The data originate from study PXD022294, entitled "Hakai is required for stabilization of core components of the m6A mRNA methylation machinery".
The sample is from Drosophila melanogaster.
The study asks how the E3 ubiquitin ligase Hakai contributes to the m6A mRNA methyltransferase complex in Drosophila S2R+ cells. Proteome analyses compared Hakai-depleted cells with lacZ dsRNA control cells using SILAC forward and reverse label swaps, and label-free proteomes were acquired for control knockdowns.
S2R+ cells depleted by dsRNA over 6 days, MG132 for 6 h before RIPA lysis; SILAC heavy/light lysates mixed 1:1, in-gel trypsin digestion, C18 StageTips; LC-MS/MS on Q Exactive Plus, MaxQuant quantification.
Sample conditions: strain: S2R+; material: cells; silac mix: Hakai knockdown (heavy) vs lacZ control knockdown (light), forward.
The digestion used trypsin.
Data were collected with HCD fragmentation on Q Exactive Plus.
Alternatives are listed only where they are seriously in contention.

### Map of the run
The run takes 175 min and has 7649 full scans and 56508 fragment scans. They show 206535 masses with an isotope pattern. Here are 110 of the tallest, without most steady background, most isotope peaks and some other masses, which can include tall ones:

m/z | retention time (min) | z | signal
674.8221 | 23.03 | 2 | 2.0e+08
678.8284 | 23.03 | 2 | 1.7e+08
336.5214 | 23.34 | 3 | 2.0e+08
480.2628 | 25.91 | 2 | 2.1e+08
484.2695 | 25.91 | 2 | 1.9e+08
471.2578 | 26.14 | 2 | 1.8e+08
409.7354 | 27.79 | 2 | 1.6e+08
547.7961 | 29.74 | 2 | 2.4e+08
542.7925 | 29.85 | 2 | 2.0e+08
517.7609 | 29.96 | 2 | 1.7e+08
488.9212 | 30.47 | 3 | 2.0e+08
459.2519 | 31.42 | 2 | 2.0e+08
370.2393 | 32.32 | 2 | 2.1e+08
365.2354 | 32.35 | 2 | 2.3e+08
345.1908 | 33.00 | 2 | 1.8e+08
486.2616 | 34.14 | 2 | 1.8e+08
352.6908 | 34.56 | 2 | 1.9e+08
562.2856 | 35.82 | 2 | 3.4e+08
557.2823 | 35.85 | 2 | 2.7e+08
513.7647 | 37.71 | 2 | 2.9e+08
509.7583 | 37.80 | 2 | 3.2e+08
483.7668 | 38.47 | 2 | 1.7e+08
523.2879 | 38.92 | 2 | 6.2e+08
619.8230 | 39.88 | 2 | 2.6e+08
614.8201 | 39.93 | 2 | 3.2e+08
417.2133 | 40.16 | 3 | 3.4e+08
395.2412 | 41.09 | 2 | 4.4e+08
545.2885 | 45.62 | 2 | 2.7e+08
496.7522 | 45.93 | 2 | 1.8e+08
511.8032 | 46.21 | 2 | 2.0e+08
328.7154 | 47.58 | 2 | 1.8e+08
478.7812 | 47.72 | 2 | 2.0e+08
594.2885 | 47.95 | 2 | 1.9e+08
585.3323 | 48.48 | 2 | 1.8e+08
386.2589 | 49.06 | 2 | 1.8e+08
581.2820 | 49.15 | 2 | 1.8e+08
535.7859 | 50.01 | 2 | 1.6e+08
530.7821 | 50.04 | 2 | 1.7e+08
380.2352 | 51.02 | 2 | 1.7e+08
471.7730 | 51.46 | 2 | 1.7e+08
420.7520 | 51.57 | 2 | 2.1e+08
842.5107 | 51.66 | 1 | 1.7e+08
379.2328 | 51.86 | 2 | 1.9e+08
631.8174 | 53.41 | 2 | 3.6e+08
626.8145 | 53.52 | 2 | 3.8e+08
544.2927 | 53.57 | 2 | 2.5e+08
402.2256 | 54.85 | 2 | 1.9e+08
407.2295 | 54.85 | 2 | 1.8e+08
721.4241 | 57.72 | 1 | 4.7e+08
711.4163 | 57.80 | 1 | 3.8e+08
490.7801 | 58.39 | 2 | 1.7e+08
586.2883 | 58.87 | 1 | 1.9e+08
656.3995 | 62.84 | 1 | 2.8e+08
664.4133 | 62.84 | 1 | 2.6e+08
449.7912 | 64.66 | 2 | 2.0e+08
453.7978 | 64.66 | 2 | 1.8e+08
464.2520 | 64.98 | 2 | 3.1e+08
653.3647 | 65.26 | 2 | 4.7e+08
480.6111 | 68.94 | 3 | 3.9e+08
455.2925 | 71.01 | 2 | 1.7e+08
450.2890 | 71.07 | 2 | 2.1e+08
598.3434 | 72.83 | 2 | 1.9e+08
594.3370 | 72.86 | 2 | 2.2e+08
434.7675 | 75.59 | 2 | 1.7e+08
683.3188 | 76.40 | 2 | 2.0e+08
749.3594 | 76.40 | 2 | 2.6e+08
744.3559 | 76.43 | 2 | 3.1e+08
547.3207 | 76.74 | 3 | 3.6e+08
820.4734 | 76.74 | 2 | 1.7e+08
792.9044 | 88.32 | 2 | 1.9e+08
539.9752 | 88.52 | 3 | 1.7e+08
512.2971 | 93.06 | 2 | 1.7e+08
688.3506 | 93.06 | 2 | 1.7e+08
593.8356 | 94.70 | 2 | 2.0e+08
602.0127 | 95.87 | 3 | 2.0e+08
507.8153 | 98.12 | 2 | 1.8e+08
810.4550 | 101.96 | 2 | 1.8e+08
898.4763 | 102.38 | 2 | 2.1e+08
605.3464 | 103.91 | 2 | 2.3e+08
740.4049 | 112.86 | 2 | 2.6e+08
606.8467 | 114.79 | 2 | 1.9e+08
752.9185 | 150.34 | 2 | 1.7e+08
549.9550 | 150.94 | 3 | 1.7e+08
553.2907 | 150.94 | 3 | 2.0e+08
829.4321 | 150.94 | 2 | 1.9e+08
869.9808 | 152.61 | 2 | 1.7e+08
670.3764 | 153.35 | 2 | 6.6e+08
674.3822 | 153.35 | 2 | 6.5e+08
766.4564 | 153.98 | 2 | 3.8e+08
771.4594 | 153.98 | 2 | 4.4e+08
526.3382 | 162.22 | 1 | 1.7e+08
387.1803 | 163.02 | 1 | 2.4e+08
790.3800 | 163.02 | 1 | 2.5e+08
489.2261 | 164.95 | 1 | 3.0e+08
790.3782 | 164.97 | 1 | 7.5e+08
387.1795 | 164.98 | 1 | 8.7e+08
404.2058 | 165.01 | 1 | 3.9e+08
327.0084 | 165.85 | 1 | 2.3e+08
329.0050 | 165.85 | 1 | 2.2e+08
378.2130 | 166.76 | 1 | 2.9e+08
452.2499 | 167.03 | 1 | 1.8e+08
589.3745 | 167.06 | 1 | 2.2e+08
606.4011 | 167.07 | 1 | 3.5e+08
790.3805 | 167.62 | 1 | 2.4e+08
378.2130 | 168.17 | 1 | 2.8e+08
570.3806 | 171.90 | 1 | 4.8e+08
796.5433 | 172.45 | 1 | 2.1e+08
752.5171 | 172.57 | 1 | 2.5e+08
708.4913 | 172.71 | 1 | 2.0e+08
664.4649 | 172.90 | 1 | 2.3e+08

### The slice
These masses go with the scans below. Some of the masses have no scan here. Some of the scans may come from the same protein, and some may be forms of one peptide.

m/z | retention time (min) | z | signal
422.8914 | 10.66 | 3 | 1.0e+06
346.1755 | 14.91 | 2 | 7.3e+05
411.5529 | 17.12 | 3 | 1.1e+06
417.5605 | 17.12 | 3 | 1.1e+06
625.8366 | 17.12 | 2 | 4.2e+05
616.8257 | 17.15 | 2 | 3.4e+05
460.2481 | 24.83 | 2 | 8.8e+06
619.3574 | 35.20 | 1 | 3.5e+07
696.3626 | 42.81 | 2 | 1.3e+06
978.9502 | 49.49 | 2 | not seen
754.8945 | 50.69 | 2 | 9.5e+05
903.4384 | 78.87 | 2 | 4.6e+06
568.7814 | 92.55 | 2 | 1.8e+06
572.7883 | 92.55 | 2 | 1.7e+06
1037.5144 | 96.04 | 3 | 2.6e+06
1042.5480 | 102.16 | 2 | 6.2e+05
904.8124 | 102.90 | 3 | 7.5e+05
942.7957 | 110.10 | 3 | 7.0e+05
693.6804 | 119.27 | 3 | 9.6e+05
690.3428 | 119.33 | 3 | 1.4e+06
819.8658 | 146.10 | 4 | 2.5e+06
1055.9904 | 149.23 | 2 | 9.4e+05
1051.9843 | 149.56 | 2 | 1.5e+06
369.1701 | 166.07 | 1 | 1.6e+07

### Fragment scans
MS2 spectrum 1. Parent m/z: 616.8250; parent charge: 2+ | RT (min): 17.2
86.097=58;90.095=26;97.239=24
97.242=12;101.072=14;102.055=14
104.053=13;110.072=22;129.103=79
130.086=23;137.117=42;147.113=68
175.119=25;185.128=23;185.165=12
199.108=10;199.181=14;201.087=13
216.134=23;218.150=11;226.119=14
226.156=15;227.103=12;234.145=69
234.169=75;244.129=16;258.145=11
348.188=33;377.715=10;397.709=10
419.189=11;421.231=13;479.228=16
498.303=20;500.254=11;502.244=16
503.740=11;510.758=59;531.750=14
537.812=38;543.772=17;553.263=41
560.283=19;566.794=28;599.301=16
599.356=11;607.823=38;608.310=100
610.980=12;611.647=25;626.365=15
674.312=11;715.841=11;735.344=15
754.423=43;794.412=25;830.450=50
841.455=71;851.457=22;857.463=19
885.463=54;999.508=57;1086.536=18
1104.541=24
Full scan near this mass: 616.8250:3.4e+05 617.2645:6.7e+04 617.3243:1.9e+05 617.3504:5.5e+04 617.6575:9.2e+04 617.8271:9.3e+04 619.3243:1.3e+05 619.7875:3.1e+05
Fragment ions:
y1 +K: 147.113
y2 +S: 234.145
y3 +N: 348.188
y4 +M: 479.228
y6 +QQ: 735.344
y8++ +RD: 503.740
y9++ +L: 560.283
b4: 498.303
b5 +Q: 626.365
b6 +Q: 754.423
b6++: 377.715
b7 +M: 885.463
b8 +N: 999.508
b8++: 500.254
b9 +S: 1086.536
b9++: 543.772
y1-H2O: 129.103
y1-NH3: 130.086
y2-H2O: 216.134
a2: 199.181
a7: 857.463
precursor-H2O++: 607.823
precursor-NH3++: 608.310
imm(L/I): 86.097
imm(Q): 101.072
imm(M): 104.053
Proposed peptides:
1. ILRDQQMNSK	confident, 99%

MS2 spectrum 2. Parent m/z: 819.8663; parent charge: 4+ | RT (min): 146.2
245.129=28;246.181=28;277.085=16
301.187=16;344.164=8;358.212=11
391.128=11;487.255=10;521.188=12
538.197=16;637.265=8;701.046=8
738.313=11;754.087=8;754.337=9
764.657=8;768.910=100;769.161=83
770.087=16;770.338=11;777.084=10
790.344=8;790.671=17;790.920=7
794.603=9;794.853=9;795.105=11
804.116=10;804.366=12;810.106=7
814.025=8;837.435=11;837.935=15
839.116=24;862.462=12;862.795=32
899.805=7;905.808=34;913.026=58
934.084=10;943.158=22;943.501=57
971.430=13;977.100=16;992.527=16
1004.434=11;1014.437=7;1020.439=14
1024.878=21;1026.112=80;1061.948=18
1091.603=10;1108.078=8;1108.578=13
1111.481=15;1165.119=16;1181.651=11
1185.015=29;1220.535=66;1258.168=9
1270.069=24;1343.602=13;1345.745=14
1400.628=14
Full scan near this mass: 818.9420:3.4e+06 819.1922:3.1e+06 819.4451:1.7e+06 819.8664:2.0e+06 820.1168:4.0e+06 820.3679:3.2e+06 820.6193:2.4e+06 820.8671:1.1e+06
Fragment ions: no ion series assigned
Proposed peptides: not identified

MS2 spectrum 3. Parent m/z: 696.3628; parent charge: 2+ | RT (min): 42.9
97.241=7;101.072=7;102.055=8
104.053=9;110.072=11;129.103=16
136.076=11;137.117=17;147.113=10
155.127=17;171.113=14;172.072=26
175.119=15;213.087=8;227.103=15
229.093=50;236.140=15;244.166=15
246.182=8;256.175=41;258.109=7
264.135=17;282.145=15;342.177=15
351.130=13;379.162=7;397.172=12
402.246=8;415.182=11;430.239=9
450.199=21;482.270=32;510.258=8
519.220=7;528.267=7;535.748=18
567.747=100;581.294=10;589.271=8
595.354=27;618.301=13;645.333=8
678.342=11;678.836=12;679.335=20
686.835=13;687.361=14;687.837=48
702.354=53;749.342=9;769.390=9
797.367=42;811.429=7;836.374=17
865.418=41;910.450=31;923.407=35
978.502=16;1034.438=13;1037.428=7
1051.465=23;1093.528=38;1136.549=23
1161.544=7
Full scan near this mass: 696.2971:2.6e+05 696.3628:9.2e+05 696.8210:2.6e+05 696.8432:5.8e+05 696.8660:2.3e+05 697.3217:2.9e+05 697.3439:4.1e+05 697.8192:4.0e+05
Fragment ions: no ion series assigned
Proposed peptides: not identified

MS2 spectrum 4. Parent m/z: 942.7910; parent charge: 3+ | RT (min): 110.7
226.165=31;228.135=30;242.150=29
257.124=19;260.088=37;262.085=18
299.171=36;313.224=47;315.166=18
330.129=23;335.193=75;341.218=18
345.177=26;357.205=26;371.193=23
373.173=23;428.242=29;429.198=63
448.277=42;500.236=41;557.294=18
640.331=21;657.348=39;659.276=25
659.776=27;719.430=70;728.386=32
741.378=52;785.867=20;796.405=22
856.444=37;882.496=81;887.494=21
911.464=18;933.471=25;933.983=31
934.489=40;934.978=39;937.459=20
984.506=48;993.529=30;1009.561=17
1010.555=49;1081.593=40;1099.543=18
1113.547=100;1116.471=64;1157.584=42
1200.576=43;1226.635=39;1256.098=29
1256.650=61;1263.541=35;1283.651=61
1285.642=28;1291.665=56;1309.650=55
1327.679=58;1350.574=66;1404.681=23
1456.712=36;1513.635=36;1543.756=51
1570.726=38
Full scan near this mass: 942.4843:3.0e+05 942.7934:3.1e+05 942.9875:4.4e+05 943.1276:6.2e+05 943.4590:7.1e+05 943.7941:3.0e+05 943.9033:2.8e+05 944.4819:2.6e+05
Fragment ions:
y3 +STK: 335.193
y4 +I: 448.277
y7 +GTI: 719.430
y8 +Y: 882.496
y9 +Q: 1010.555
y10 +A: 1081.593
y11 +C(+125.05): 1309.650
y13 +NM(+15.99): 1570.726
y13++: 785.867
y21++: 1200.576
b3 +GLQ: 299.171
b11: 1157.584
b12 +V: 1256.650
y9-NH3: 993.529
y22-NH3++: 1256.098
b9-H2O: 911.464
internal TDK: 345.177
Proposed peptides:
1. GLQQGTTDKDLVNM(+15.99)C(+125.05)AQYGTIISTK	fairly confident, 90%

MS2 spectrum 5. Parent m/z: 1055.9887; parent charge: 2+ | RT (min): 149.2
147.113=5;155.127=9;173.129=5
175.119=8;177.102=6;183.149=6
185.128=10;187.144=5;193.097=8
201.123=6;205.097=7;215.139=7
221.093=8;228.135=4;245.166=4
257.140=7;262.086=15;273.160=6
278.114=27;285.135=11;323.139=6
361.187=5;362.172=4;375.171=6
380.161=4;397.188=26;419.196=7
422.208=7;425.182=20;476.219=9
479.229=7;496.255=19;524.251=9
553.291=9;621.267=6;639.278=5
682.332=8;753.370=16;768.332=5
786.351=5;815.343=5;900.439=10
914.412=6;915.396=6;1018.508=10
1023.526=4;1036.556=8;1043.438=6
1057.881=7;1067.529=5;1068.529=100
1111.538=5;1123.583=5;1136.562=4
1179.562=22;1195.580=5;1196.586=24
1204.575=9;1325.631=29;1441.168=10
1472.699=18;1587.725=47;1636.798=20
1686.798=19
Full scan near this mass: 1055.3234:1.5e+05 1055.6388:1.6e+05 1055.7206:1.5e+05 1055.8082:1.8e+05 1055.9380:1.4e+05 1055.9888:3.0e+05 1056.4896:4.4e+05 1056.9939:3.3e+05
Fragment ions:
y1 +K(+8.01): 155.127
y4 +C(+125.05)AV: 553.291
y5 +E: 682.332
y6 +A: 753.370
y7 +F: 900.439
y9 +PA: 1068.529
y10 +Q: 1196.586
y11 +E: 1325.631
y12 +F: 1472.699
y13 +D: 1587.725
y14 +V: 1686.798
b2 +GY: 221.093
b3 +G: 278.114
b4 +F: 425.182
b5 +V: 524.251
b6 +D: 639.278
b7 +F: 786.351
b8 +E: 915.396
y10-NH3: 1179.562
b6-H2O: 621.267
b7-H2O: 768.332
a2: 193.097
a4: 397.188
a5: 496.255
internal GF-CO: 177.102
internal GF: 205.097
internal FVD: 362.172
internal GFVD: 419.196
Proposed peptides:
1. GYGFVDFEQPAFAEC(+125.05)AVK(+8.01)	confident, 99%

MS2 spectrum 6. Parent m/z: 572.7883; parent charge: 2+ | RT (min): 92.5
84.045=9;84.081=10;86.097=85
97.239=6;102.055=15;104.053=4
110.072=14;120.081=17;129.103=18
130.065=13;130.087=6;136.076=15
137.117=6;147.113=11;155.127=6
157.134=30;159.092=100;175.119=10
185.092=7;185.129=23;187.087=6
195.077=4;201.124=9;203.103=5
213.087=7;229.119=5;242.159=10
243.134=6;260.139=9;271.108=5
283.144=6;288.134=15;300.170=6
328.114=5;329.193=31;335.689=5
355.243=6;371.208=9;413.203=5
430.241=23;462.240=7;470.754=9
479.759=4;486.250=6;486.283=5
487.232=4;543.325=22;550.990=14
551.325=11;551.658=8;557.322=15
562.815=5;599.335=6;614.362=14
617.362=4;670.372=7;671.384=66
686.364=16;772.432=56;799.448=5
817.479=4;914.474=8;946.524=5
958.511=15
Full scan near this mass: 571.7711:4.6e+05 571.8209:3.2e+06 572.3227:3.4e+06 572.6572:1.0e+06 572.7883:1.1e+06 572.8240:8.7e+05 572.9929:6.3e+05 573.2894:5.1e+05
Fragment ions:
y1 +K(+8.01): 155.127
y2 +S: 242.159
y3 +L: 355.243
y4 +M: 486.283
y5 +A: 557.322
y6 +E: 686.364
y7 +L: 799.448
y8 +D: 914.474
y1-H2O: 137.117
b2-H2O: 213.087
b3-H2O: 328.114
a1: 102.055
a2: 203.103
imm(E-H2O): 84.045
imm(L/I): 86.097
imm(M): 104.053
Proposed peptides:
1. ETDLEAMLSK(+8.01)	confident, 99%

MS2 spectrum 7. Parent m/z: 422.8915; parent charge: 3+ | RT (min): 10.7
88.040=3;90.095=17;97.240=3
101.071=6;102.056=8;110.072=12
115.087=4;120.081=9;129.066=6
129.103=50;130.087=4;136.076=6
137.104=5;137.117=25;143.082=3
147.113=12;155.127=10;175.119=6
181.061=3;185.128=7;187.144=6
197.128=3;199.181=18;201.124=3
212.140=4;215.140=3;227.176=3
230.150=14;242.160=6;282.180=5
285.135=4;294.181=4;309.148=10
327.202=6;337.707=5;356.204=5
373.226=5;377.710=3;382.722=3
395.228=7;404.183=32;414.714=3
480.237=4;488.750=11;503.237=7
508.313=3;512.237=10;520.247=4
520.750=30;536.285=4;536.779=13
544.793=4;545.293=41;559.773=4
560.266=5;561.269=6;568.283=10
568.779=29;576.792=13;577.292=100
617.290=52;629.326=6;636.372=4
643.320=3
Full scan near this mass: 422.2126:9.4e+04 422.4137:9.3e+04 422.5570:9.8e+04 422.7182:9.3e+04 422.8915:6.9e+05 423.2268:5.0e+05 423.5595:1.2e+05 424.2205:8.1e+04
Fragment ions:
y1 +K(+8.01): 155.127
y2 +S: 242.160
y3 +N: 356.204
y4 +M(+15.99): 503.237
y8++: 520.750
y9++ +L: 577.292
b2 +IL: 227.176
b4 +R(+10.01)D: 508.313
b5 +Q: 636.372
b6++ +Q: 382.722
y1-H2O: 137.117
y8-CH4SO++: 488.750
y8-NH3++: 512.237
y9-CH4SO++: 545.293
y9-H2O++: 568.283
y9-NH3++: 568.779
a2: 199.181
internal LR(+10.01)D: 395.228
imm(D): 88.040
imm(Q): 101.071
Proposed peptides:
1. ILR(+10.01)DQQM(+15.99)NSK(+8.01)	confident, 99%

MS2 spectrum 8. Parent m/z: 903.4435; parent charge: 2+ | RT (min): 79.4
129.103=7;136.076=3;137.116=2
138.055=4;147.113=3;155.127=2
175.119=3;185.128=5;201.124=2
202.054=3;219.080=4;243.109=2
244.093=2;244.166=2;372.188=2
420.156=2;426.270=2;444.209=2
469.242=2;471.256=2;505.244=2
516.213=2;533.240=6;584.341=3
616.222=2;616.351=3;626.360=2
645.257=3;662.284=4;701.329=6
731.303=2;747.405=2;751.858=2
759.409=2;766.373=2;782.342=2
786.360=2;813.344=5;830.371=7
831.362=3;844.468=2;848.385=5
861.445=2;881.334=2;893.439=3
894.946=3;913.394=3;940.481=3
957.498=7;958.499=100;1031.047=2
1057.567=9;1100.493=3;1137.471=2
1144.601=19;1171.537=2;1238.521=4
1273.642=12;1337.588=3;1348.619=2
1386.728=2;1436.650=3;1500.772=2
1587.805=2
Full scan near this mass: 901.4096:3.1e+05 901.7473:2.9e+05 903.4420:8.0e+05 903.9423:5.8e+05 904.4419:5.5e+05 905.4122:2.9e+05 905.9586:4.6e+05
Fragment ions:
y1 +R(+10.01): 185.128
y3 +LQ: 426.270
y5 +SA: 584.341
y6 +Y: 747.405
y8 +GG: 861.445
y9 +P: 958.499
y10 +V: 1057.567
y11 +S: 1144.601
y12 +E: 1273.642
y13 +L: 1386.728
y14 +N: 1500.772
y15 +S: 1587.805
b2 +AM(+15.99): 219.080
b4 +SN: 420.156
b5 +L: 533.240
b6 +E: 662.284
b8 +SV: 848.385
b5-CH4SO: 469.242
b5-NH3: 516.213
b6-NH3: 645.257
b7-H2O: 731.303
b8-H2O: 830.371
b8-NH3: 831.362
a5: 505.244
internal SNLE: 444.209
imm(Y): 136.076
Proposed peptides:
1. AM(+15.99)SNLESVPGGYSALQR(+10.01)	confident, 99%

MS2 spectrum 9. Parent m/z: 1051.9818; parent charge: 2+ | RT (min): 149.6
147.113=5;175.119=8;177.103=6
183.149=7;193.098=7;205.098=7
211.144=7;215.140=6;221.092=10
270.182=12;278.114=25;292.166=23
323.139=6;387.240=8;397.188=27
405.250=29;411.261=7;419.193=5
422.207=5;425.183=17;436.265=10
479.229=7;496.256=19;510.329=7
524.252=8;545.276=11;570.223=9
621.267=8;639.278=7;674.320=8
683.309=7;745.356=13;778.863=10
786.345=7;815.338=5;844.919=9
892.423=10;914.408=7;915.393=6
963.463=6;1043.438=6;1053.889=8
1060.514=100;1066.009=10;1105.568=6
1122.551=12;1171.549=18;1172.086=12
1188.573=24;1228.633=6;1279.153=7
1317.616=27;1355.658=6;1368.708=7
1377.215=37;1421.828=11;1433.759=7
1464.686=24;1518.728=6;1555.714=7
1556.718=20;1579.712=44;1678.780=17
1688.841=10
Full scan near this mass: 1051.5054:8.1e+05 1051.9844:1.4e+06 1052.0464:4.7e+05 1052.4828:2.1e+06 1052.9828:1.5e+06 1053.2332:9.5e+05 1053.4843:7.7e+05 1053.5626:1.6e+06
Compared with scan 5, this peptide measures about 8.01 Da lighter. The peaks in common include that scan's b2, b3, b4, b5, b6, b7 and b8. Shifted by that mass: that scan's y1 to 147.113, y4 to 545.276, y5 to 674.320, y6 to 745.356, y7 to 892.423.
Fragment ions:
y1 +K: 147.113
y4 +C(+125.05)AV: 545.276
y5 +E: 674.320
y6 +A: 745.356
y7 +F: 892.423
y8 +A: 963.463
y9 +P: 1060.514
y10 +Q: 1188.573
y11 +E: 1317.616
y12 +F: 1464.686
y13 +D: 1579.712
y14 +V: 1678.780
b2 +GY: 221.092
b3 +G: 278.114
b4 +F: 425.183
b5 +V: 524.252
b6 +D: 639.278
b7 +F: 786.345
b8 +E: 915.393
y10-NH3: 1171.549
b6-H2O: 621.267
a2: 193.098
a4: 397.188
a5: 496.256
internal GF-CO: 177.103
internal GF: 205.098
internal GFVD: 419.193
Proposed peptides:
1. GYGFVDFEQPAFAEC(+125.05)AVK	confident, 99%

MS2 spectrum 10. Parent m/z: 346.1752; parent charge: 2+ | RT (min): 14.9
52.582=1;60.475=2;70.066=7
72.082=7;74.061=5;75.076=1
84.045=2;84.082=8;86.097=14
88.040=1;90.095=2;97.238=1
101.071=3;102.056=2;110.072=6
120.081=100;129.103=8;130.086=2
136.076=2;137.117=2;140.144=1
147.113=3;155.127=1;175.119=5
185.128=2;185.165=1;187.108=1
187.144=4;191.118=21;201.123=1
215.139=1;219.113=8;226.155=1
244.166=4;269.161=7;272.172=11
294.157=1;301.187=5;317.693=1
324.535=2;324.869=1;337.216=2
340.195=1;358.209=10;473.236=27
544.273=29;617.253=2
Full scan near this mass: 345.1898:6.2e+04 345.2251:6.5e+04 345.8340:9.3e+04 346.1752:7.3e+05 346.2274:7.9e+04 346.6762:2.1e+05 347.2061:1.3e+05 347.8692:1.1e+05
Fragment ions:
y1 +K: 147.113
y2 +P: 244.166
y3 +G: 301.187
y4 +G: 358.209
y5 +D: 473.236
y6 +A: 544.273
b2 +FA: 219.113
y1-H2O: 129.103
y1-NH3: 130.086
y2-H2O: 226.155
a2: 191.118
imm(P): 70.066
imm(K-NH3): 84.082
imm(D): 88.040
imm(F): 120.081
Proposed peptides:
1. FADGGPK	confident, 99%

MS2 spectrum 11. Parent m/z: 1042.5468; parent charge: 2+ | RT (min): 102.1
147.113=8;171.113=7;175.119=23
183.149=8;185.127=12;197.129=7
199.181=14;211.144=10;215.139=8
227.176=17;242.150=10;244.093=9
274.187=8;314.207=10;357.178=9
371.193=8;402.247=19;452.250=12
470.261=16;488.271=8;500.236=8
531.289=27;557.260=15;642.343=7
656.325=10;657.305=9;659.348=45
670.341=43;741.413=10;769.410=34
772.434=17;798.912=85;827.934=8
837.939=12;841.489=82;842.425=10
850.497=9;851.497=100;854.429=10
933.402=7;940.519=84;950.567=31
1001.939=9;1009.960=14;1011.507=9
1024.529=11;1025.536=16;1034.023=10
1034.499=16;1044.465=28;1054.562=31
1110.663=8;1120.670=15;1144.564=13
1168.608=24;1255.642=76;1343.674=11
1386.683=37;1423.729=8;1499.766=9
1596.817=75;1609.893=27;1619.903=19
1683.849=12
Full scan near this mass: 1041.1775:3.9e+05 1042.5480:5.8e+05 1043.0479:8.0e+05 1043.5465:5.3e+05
Fragment ions:
y1 +R: 175.119
y2 +V: 274.187
y3 +Q: 402.247
y4 +E: 531.289
y5 +Q: 659.348
y6 +L: 772.434
y8 +PA: 940.519
y9 +N: 1054.562
y10 +N: 1168.608
y11 +S: 1255.642
y12 +M: 1386.683
y13 +L: 1499.766
y14 +P: 1596.817
y14++: 798.912
y15 +S: 1683.849
y15++: 842.425
b2 +LL: 227.176
b3 +S: 314.207
b5 +SS: 488.271
b11: 1144.564
b5-H2O: 470.261
a2: 199.181
precursor-NH3++: 1034.023
internal PL-CO: 183.149
internal AL: 185.127
internal PL: 211.144
internal LQ: 242.150
internal EQV: 357.178
internal LQE: 371.193
internal PLMSNN: 657.305
Proposed peptides:
1. LLSSSPLMSNNPALQEQVR	confident, 99%

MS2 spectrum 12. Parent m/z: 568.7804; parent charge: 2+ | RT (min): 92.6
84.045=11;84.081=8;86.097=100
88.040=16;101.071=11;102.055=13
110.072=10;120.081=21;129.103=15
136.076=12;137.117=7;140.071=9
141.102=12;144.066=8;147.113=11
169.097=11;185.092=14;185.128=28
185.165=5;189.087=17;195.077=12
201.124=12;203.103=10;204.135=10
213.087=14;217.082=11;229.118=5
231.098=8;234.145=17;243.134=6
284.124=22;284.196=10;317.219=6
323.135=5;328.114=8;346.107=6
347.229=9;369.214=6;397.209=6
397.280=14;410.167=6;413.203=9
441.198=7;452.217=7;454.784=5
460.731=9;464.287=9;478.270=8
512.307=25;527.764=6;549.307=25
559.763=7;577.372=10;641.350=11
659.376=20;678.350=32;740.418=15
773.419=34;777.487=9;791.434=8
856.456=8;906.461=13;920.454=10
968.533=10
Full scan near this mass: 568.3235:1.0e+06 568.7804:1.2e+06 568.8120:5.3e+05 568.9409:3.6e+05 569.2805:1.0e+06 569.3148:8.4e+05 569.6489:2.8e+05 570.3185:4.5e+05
Against scan 6, the neutral mass is about 8.02 Da lighter. Moved by the same mass: that scan's y1 to 147.113, y2 to 234.145, y3 to 347.229, y4 to 478.270, y5 to 549.307.
Fragment ions:
y1 +K: 147.113
y2 +S: 234.145
y3 +L: 347.229
y4 +M: 478.270
y5 +A: 549.307
y6 +E: 678.350
y7 +L: 791.434
y8 +D: 906.461
b2 +ET: 231.098
y1-H2O: 129.103
y7-H2O: 773.419
b2-H2O: 213.087
b3-H2O: 328.114
b4-H2O: 441.198
a1: 102.055
a2: 203.103
imm(E-H2O): 84.045
imm(K-NH3): 84.081
imm(L/I): 86.097
imm(D): 88.040
Proposed peptides:
1. ETDLEAMLSK	confident, 99%

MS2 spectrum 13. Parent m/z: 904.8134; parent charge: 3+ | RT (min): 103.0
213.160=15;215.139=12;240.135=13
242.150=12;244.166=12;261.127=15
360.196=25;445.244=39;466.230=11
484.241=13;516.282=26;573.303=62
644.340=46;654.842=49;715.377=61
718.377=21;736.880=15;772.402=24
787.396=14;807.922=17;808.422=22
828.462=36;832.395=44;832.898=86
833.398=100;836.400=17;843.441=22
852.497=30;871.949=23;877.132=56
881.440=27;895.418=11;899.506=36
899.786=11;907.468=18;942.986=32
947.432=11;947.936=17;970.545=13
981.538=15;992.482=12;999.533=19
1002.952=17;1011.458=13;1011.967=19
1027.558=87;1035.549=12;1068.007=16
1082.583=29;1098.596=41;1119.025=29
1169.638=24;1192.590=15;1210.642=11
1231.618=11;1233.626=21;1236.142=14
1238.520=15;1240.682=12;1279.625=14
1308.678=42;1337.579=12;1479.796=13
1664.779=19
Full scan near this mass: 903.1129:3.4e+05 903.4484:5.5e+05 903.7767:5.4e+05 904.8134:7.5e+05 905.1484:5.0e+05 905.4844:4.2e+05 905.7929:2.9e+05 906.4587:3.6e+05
Fragment ions:
y3 +PYR(+10.01): 445.244
y4 +A: 516.282
y5 +G: 573.303
y6 +A: 644.340
y7 +A: 715.377
y8 +L: 828.462
y9 +A: 899.506
y10 +A: 970.545
y11 +G: 1027.558
y12 +A: 1098.596
y13 +A: 1169.638
y17: 1479.796
y26++: 1236.142
b3 +GAL: 242.150
b12: 1233.626
b15++ +PAA: 736.880
b16++ +A: 772.402
b17++ +A: 807.922
b18++ +A: 843.441
b19++ +G: 871.949
b20++ +A: 907.468
b21++ +A: 942.986
b22++ +L: 999.533
internal PAA: 240.135
b17++ M+1: 808.422
Proposed peptides:
1. GALPQR(+10.01)PPAM(+15.99)TSPAAAAAGAALAAGAPYR(+10.01)	confident, 98%

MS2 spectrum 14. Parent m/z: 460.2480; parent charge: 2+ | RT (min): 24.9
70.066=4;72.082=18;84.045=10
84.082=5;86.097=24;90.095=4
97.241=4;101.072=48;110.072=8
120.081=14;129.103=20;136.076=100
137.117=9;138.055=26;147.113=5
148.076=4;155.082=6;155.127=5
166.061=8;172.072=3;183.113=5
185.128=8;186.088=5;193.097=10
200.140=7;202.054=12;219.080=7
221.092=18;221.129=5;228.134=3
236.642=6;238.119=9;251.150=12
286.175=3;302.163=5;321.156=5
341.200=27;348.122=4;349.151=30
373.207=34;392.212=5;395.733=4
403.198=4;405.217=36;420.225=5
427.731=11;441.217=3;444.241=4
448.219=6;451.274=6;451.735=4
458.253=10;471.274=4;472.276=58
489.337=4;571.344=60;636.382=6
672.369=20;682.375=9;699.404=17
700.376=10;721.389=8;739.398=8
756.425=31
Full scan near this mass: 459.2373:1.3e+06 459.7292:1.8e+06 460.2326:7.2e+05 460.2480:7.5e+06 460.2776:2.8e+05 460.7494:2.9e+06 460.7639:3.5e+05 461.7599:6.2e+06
Fragment ions:
y1 +R(+10.01): 185.128
y2 +T: 286.175
y3 +S: 373.207
y4 +V: 472.276
y4++: 236.642
y5 +V: 571.344
y6 +Q: 699.404
y7 +G: 756.425
b2 +YG: 221.092
b3 +Q: 349.151
b4 +V: 448.219
y6-NH3: 682.375
y6-H2O++: 341.200
y7-NH3: 739.398
a2: 193.097
a3: 321.156
a4: 420.225
precursor-NH3++: 451.735
internal GQ: 186.088
internal QV-CO: 200.140
internal QV: 228.134
imm(V): 72.082
imm(Q-NH3): 84.045
imm(Q): 101.072
imm(Y): 136.076
Proposed peptides:
1. YGQVVSTR(+10.01)	confident, 99%

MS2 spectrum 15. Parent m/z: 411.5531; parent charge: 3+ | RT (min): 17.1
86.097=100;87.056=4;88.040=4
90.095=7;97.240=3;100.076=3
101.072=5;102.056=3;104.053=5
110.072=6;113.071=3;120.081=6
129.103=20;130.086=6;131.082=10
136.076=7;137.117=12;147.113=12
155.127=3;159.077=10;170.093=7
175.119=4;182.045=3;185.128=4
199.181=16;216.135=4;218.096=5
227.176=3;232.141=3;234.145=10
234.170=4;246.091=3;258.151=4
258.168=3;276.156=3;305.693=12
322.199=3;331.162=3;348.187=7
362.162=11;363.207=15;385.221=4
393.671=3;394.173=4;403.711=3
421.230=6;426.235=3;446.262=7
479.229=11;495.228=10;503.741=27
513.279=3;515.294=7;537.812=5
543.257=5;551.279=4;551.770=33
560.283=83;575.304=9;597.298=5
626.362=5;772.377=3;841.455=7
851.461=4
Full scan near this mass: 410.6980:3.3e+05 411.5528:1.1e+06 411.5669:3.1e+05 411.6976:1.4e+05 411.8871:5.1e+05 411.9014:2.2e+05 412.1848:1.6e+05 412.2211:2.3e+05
The same neutral mass as scan 1, at another charge and at about the same time. Shared peaks include scan 1's b5, y1, y2, y3, y4, y8++ and y9++.
Fragment ions:
y1 +K: 147.113
y2 +S: 234.145
y3 +N: 348.187
y4 +M: 479.229
y8++: 503.741
y9++ +L: 560.283
b2 +IL: 227.176
b5 +RDQ: 626.362
y1-H2O: 129.103
y1-NH3: 130.086
y2-H2O: 216.135
y3-NH3: 331.162
y8-NH3++: 495.228
y9-H2O++: 551.279
y9-NH3++: 551.770
a2: 199.181
internal MN-CO: 218.096
internal MN: 246.091
internal LRD: 385.221
internal LRDQ: 513.279
imm(L/I): 86.097
imm(N): 87.056
imm(D): 88.040
imm(Q): 101.072
imm(M): 104.053
Proposed peptides:
1. ILRDQQMNSK	confident, 99%

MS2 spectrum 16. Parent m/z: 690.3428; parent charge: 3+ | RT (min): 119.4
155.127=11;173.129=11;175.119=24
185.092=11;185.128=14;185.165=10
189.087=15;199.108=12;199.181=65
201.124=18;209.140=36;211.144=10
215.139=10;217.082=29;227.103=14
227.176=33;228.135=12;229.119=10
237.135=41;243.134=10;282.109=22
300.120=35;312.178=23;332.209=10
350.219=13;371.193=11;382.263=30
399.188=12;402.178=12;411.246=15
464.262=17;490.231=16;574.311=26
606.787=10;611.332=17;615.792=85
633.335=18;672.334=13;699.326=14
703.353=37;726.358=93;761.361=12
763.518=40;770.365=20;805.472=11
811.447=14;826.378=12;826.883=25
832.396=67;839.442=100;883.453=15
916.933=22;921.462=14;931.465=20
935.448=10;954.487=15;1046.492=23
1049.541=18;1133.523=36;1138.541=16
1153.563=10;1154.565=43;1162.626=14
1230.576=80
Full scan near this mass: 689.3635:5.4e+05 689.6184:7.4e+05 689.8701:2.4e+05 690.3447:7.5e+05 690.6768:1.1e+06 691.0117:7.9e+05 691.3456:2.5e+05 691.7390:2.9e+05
Fragment ions:
y1 +R: 175.119
y2 +H: 312.178
y3 +V: 411.246
y4 +Y: 574.311
y5 +E: 703.353
y6 +E: 832.396
y7 +V: 931.465
y8 +D: 1046.492
y9 +S: 1133.523
y10 +P: 1230.576
y10++: 615.792
y11++ +L: 672.334
b2 +HV: 237.135
b3 +I: 350.219
b4 +N: 464.262
b5 +F: 611.332
b6 +D: 726.358
b7 +L: 839.442
y10-H2O++: 606.787
b3-H2O: 332.209
a2: 209.140
a7: 811.447
internal PS: 185.092
internal DL-CO: 201.124
internal LP: 211.144
internal IN: 228.135
internal DL: 229.119
internal PSD-H2O: 282.109
internal PSD: 300.120
internal PSDV: 399.188
internal INFD: 490.231
Proposed peptides:
1. HVINFDLPSDVEEYVHR	confident, 99%

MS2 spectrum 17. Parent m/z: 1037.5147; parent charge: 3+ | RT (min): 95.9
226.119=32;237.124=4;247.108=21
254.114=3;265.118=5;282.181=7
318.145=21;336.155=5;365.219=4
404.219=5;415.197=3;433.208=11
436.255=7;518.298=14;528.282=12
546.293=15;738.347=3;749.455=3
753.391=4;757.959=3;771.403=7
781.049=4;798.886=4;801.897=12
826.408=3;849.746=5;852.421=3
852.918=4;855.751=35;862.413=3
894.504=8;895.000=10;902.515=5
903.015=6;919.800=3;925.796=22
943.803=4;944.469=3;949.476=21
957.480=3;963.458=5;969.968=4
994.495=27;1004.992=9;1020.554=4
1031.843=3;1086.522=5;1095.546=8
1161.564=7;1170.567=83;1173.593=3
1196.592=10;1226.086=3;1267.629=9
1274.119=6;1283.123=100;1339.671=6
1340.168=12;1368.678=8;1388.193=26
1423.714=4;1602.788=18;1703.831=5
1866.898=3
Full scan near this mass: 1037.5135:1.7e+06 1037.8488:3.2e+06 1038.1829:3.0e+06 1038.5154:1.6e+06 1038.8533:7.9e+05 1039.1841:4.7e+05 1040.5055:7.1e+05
Fragment ions:
y7: 826.408
y9 +PA: 994.495
y10 +T: 1095.546
y11 +T: 1196.592
y12 +A: 1267.629
y13 +T: 1368.678
y15 +PH: 1602.788
y15++: 801.897
y16 +T: 1703.831
y16++: 852.421
y17 +Y: 1866.898
y19++ +AA: 1004.992
y20++ +Y: 1086.522
y22++ +PA: 1170.567
y24++ +PQ: 1283.123
y25++ +L: 1339.671
y26++ +P: 1388.193
y26+++: 925.796
y27++ +A: 1423.714
y27+++: 949.476
b2 +YT: 265.118
b3 +A: 336.155
b4 +P: 433.208
b5 +L: 546.293
b7 +PQ: 771.403
b11: 1173.593
y22-H2O++: 1161.564
y23-NH3++: 1226.086
y24-H2O++: 1274.119
b2-H2O: 247.108
b3-H2O: 318.145
b4-H2O: 415.197
b5-H2O: 528.282
b7-H2O: 753.391
a2: 237.124
a5: 518.298
precursor-NH3+++: 1031.843
internal PQ: 226.119
internal APL: 282.181
internal PLPQ: 436.255
y16++ M+1: 852.918
y25++ M+1: 1340.168
Proposed peptides:
1. YTAPLPQPAYAAYTPHTATTPATTTYGQR	confident, 99%

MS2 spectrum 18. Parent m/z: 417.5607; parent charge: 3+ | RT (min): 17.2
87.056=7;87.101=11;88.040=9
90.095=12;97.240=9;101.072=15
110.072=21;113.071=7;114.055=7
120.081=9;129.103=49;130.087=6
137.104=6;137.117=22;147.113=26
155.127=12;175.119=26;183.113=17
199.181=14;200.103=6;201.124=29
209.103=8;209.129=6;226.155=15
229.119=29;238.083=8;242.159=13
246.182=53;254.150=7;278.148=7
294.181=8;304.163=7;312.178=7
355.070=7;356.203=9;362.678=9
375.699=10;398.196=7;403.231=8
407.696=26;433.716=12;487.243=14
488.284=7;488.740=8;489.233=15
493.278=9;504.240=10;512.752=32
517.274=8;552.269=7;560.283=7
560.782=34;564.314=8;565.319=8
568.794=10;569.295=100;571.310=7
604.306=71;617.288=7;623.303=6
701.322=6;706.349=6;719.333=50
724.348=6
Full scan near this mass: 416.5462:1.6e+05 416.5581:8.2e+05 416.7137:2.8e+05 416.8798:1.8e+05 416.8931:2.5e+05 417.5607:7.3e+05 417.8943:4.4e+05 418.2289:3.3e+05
Compared with scan 7, this peptide measures about 15.99 Da lighter. The peaks in common include that scan's y1, y2 and y3. Moved by the same mass, divided by the ion's charge: that scan's y4 to 487.243, y8++ to 512.752, y9++ to 569.295.
Fragment ions:
y1 +K(+8.01): 155.127
y2 +S: 242.159
y3 +N: 356.203
y4 +M: 487.243
y8++: 512.752
y9++ +L: 569.295
y1-H2O: 137.117
y2-NH3++: 113.071
y8-NH3++: 504.240
y9-NH3++: 560.782
a2: 199.181
imm(N): 87.056
imm(D): 88.040
imm(Q): 101.072
Proposed peptides:
1. ILR(+10.01)DQQMNSK(+8.01)	confident, 99%

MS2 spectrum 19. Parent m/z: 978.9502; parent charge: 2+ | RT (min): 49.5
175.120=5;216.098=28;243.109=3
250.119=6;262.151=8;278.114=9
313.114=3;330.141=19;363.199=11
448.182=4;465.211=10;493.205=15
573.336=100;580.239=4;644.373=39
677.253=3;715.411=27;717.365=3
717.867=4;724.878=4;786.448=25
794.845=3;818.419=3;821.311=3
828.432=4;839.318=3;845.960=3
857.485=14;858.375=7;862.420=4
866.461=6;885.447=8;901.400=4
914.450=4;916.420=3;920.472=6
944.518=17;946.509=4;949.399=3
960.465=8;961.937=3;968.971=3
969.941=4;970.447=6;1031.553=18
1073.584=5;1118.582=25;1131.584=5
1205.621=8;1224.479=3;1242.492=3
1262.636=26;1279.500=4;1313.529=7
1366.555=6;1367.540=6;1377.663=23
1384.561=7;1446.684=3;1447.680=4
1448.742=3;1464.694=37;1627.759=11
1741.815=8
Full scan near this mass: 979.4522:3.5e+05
Fragment ions:
y1 +R: 175.120
y2 +S: 262.151
y3 +T: 363.199
y5 +PL: 573.336
y6 +A: 644.373
y7 +A: 715.411
y8 +A: 786.448
y9 +A: 857.485
y10 +S: 944.518
y11 +S: 1031.553
y12 +S: 1118.582
y13 +S: 1205.621
y14 +G: 1262.636
y15 +N(+0.98): 1377.663
y16 +S: 1464.694
y17 +Y: 1627.759
y18 +N: 1741.815
b2 +SQ: 216.098
b3 +N: 330.141
b4 +Y: 493.205
b5 +S: 580.239
b8 +N(+0.98)GS: 839.318
b13: 1242.492
b14 +A: 1313.529
b15 +A: 1384.561
y16-H2O: 1446.684
y16-NH3: 1447.680
b3-NH3: 313.114
b6-H2O: 677.253
b8-H2O: 821.311
b13-H2O: 1224.479
b15-H2O: 1366.555
b15-NH3: 1367.540
a4: 465.211
precursor-H2O++: 969.941
internal QN: 243.109
internal NY-CO: 250.119
internal NY: 278.114
precursor-H2O++ M+1: 970.447
Proposed peptides:
1. SQNYSN(+0.98)GSSSSAAAAPLTSR	confident, 99%

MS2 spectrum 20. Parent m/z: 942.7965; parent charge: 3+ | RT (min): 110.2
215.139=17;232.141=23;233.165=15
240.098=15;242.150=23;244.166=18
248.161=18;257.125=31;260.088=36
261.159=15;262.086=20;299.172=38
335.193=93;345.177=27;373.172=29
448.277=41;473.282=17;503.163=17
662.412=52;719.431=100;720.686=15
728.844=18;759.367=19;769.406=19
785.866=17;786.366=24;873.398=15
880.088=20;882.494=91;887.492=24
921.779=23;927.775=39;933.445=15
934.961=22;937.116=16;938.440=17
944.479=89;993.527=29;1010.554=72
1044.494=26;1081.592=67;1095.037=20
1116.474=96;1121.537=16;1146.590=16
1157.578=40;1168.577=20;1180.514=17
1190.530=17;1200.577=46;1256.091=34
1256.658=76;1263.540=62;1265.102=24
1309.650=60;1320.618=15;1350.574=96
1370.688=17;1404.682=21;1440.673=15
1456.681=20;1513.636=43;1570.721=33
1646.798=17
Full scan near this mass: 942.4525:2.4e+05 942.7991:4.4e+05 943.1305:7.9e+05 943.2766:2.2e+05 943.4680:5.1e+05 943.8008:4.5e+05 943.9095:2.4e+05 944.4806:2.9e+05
The same precursor as scan 4. The peaks in common include scan 4's y7, y8, y9, y10, y11, y13, y13++ and y21++.
Fragment ions:
y2 +TK: 248.161
y3 +S: 335.193
y4 +I: 448.277
y6 +TI: 662.412
y7 +G: 719.431
y8 +Y: 882.494
y9 +Q: 1010.554
y10 +A: 1081.592
y11 +C(+125.05): 1309.650
y12 +M(+15.99): 1456.681
y12++: 728.844
y13 +N: 1570.721
y13++: 785.866
y19++: 1121.537
y21++ +GT: 1200.577
b3 +GLQ: 299.172
b10: 1044.494
b11 +L: 1157.578
b12 +V: 1256.658
b13 +N: 1370.688
b14++ +M(+15.99): 759.367
b15++ +C(+125.05): 873.398
y9-NH3: 993.527
y21-CH4SO++: 1168.577
y22-NH3++: 1256.091
precursor-NH3+++: 937.116
internal TI: 215.139
internal LQ: 242.150
internal QQ: 257.125
internal NM(+15.99): 262.086
internal TDK: 345.177
y13++ M+1: 786.366
Proposed peptides:
1. GLQQGTTDKDLVNM(+15.99)C(+125.05)AQYGTIISTK	confident, 99%

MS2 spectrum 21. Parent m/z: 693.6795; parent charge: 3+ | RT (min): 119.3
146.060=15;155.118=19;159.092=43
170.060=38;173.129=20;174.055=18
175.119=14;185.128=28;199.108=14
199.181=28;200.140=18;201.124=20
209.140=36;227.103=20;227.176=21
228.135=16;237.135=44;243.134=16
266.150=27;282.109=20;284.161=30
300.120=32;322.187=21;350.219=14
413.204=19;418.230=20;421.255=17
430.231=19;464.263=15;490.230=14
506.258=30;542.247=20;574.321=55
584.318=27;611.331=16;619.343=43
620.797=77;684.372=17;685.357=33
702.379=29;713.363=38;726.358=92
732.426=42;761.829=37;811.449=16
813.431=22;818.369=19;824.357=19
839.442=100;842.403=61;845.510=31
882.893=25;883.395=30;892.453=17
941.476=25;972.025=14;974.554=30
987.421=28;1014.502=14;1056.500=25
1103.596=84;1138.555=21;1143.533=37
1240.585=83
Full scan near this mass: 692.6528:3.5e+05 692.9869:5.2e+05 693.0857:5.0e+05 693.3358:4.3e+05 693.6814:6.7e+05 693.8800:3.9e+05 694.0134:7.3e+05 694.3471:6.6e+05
Compared with scan 16, this peptide measures about 10.01 Da heavier. Shared peaks include that scan's b2, b3, b4, b5, b6 and b7. Moved by the same mass: scan 16's y1 to 185.128, y2 to 322.187, y3 to 421.255, y4 to 584.318, y5 to 713.363.
Fragment ions:
y1 +R(+10.01): 185.128
y2 +H: 322.187
y3 +V: 421.255
y4 +Y: 584.318
y5 +E: 713.363
y6 +E: 842.403
y7 +V: 941.476
y8 +D: 1056.500
y9 +S: 1143.533
y10 +P: 1240.585
y10++: 620.797
b2 +HV: 237.135
b3 +I: 350.219
b4 +N: 464.263
b5 +F: 611.331
b6 +D: 726.358
b7 +L: 839.442
b10 +PSD: 1138.555
a2: 209.140
a7: 811.449
internal IN-CO: 200.140
internal IN: 228.135
internal PSD-H2O: 282.109
internal PSD: 300.120
internal DLPS: 413.204
internal INFD: 490.230
Proposed peptides:
1. HVINFDLPSDVEEYVHR(+10.01)	confident, 99%

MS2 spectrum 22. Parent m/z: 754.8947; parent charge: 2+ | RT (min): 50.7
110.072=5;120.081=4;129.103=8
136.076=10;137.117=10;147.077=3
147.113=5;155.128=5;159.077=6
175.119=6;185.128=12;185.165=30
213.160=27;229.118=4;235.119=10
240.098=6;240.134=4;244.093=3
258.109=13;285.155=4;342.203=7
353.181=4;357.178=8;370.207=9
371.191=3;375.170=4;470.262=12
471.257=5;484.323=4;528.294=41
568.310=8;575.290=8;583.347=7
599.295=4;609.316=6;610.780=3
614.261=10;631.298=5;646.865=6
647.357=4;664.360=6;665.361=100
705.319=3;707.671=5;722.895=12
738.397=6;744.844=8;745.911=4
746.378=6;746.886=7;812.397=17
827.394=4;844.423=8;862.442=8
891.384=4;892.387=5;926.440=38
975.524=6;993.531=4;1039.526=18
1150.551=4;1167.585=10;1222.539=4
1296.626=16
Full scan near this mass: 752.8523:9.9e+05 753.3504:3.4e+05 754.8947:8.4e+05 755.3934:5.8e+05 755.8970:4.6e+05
Fragment ions:
y1 +R(+10.01): 185.128
y3 +GQ: 370.207
y4 +T: 471.257
y5 +P: 568.310
y6 +P: 665.361
y7 +M(+15.99): 812.397
y8 +N: 926.440
y9 +L: 1039.526
y10 +Q: 1167.585
y11 +E: 1296.626
b2 +IV: 213.160
b3 +E: 342.203
b4 +Q: 470.262
b5 +L: 583.347
b7 +NM(+15.99): 844.423
y3-NH3: 353.181
y6-H2O: 647.357
y8-CH4SO: 862.442
y9-CH4SO: 975.524
y10-NH3: 1150.551
y10-H2O++: 575.290
b7-NH3: 827.394
a2: 185.165
precursor-CH4SO++: 722.895
precursor-NH3++: 746.378
internal TG: 159.077
internal VE: 229.118
internal EQ-H2O: 240.098
internal EQ: 258.109
internal VEQ: 357.178
internal EQL: 371.191
internal LNM(+15.99): 375.170
precursor-NH3++ M+1: 746.886
Proposed peptides:
1. IVEQLNM(+15.99)PPTGQR(+10.01)	confident, 99%

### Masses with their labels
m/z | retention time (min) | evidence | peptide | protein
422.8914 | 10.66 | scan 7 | ILR(+10.01)DQQM(+15.99)NSK(+8.01) | shep
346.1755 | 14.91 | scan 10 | FADGGPK | shep
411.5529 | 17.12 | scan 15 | ILRDQQMNSK | shep
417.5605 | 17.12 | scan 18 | ILR(+10.01)DQQMNSK(+8.01) | shep
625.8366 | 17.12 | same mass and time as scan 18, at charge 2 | ILR(+10.01)DQQMNSK(+8.01) | shep
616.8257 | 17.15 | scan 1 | ILRDQQMNSK | shep
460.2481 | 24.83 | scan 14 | YGQVVSTR(+10.01) | shep
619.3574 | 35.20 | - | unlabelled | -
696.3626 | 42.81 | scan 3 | unlabelled | -
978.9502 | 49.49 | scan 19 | SQNYSN(+0.98)GSSSSAAAAPLTSR | shep
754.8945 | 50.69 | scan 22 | IVEQLNM(+15.99)PPTGQR(+10.01) | bel
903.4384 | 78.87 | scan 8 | AM(+15.99)SNLESVPGGYSALQR(+10.01) | Ubqn
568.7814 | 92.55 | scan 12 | ETDLEAMLSK | shep
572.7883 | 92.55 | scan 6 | ETDLEAMLSK(+8.01) | shep
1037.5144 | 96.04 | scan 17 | YTAPLPQPAYAAYTPHTATTPATTTYGQR | a variant or close relative of shep
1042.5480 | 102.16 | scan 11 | LLSSSPLMSNNPALQEQVR | Ubqn
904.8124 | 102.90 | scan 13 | GALPQR(+10.01)PPAM(+15.99)TSPAAAAAGAALAAGAPYR(+10.01) | shep
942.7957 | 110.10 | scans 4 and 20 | GLQQGTTDKDLVNM(+15.99)C(+125.05)AQYGTIISTK | shep
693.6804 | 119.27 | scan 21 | HVINFDLPSDVEEYVHR(+10.01) | bel
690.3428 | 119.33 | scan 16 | HVINFDLPSDVEEYVHR | bel
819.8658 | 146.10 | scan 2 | unlabelled | -
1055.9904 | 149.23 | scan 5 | GYGFVDFEQPAFAEC(+125.05)AVK(+8.01) | shep
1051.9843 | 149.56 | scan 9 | GYGFVDFEQPAFAEC(+125.05)AVK | shep
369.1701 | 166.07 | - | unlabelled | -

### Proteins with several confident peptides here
- Scans 1, 4, 5, 6, 7, 9, 10, 12, 13, 14, 15, 17, 18, 19 and 20: 9 peptides of Protein alan shepard (shep, Q8MSV2) or of its close relatives.
- Scans 8 and 11: 2 peptides of Ubiquilin-like protein (Ubqn, Q9VWD9). These scans cover residues 211-227 and 352-370 of its 547 residues.
- Scans 16, 21 and 22: 2 peptides of ATP-dependent RNA helicase bel (bel, Q9VHP0). These scans cover residues 476-488 and 630-646 of its 798 residues.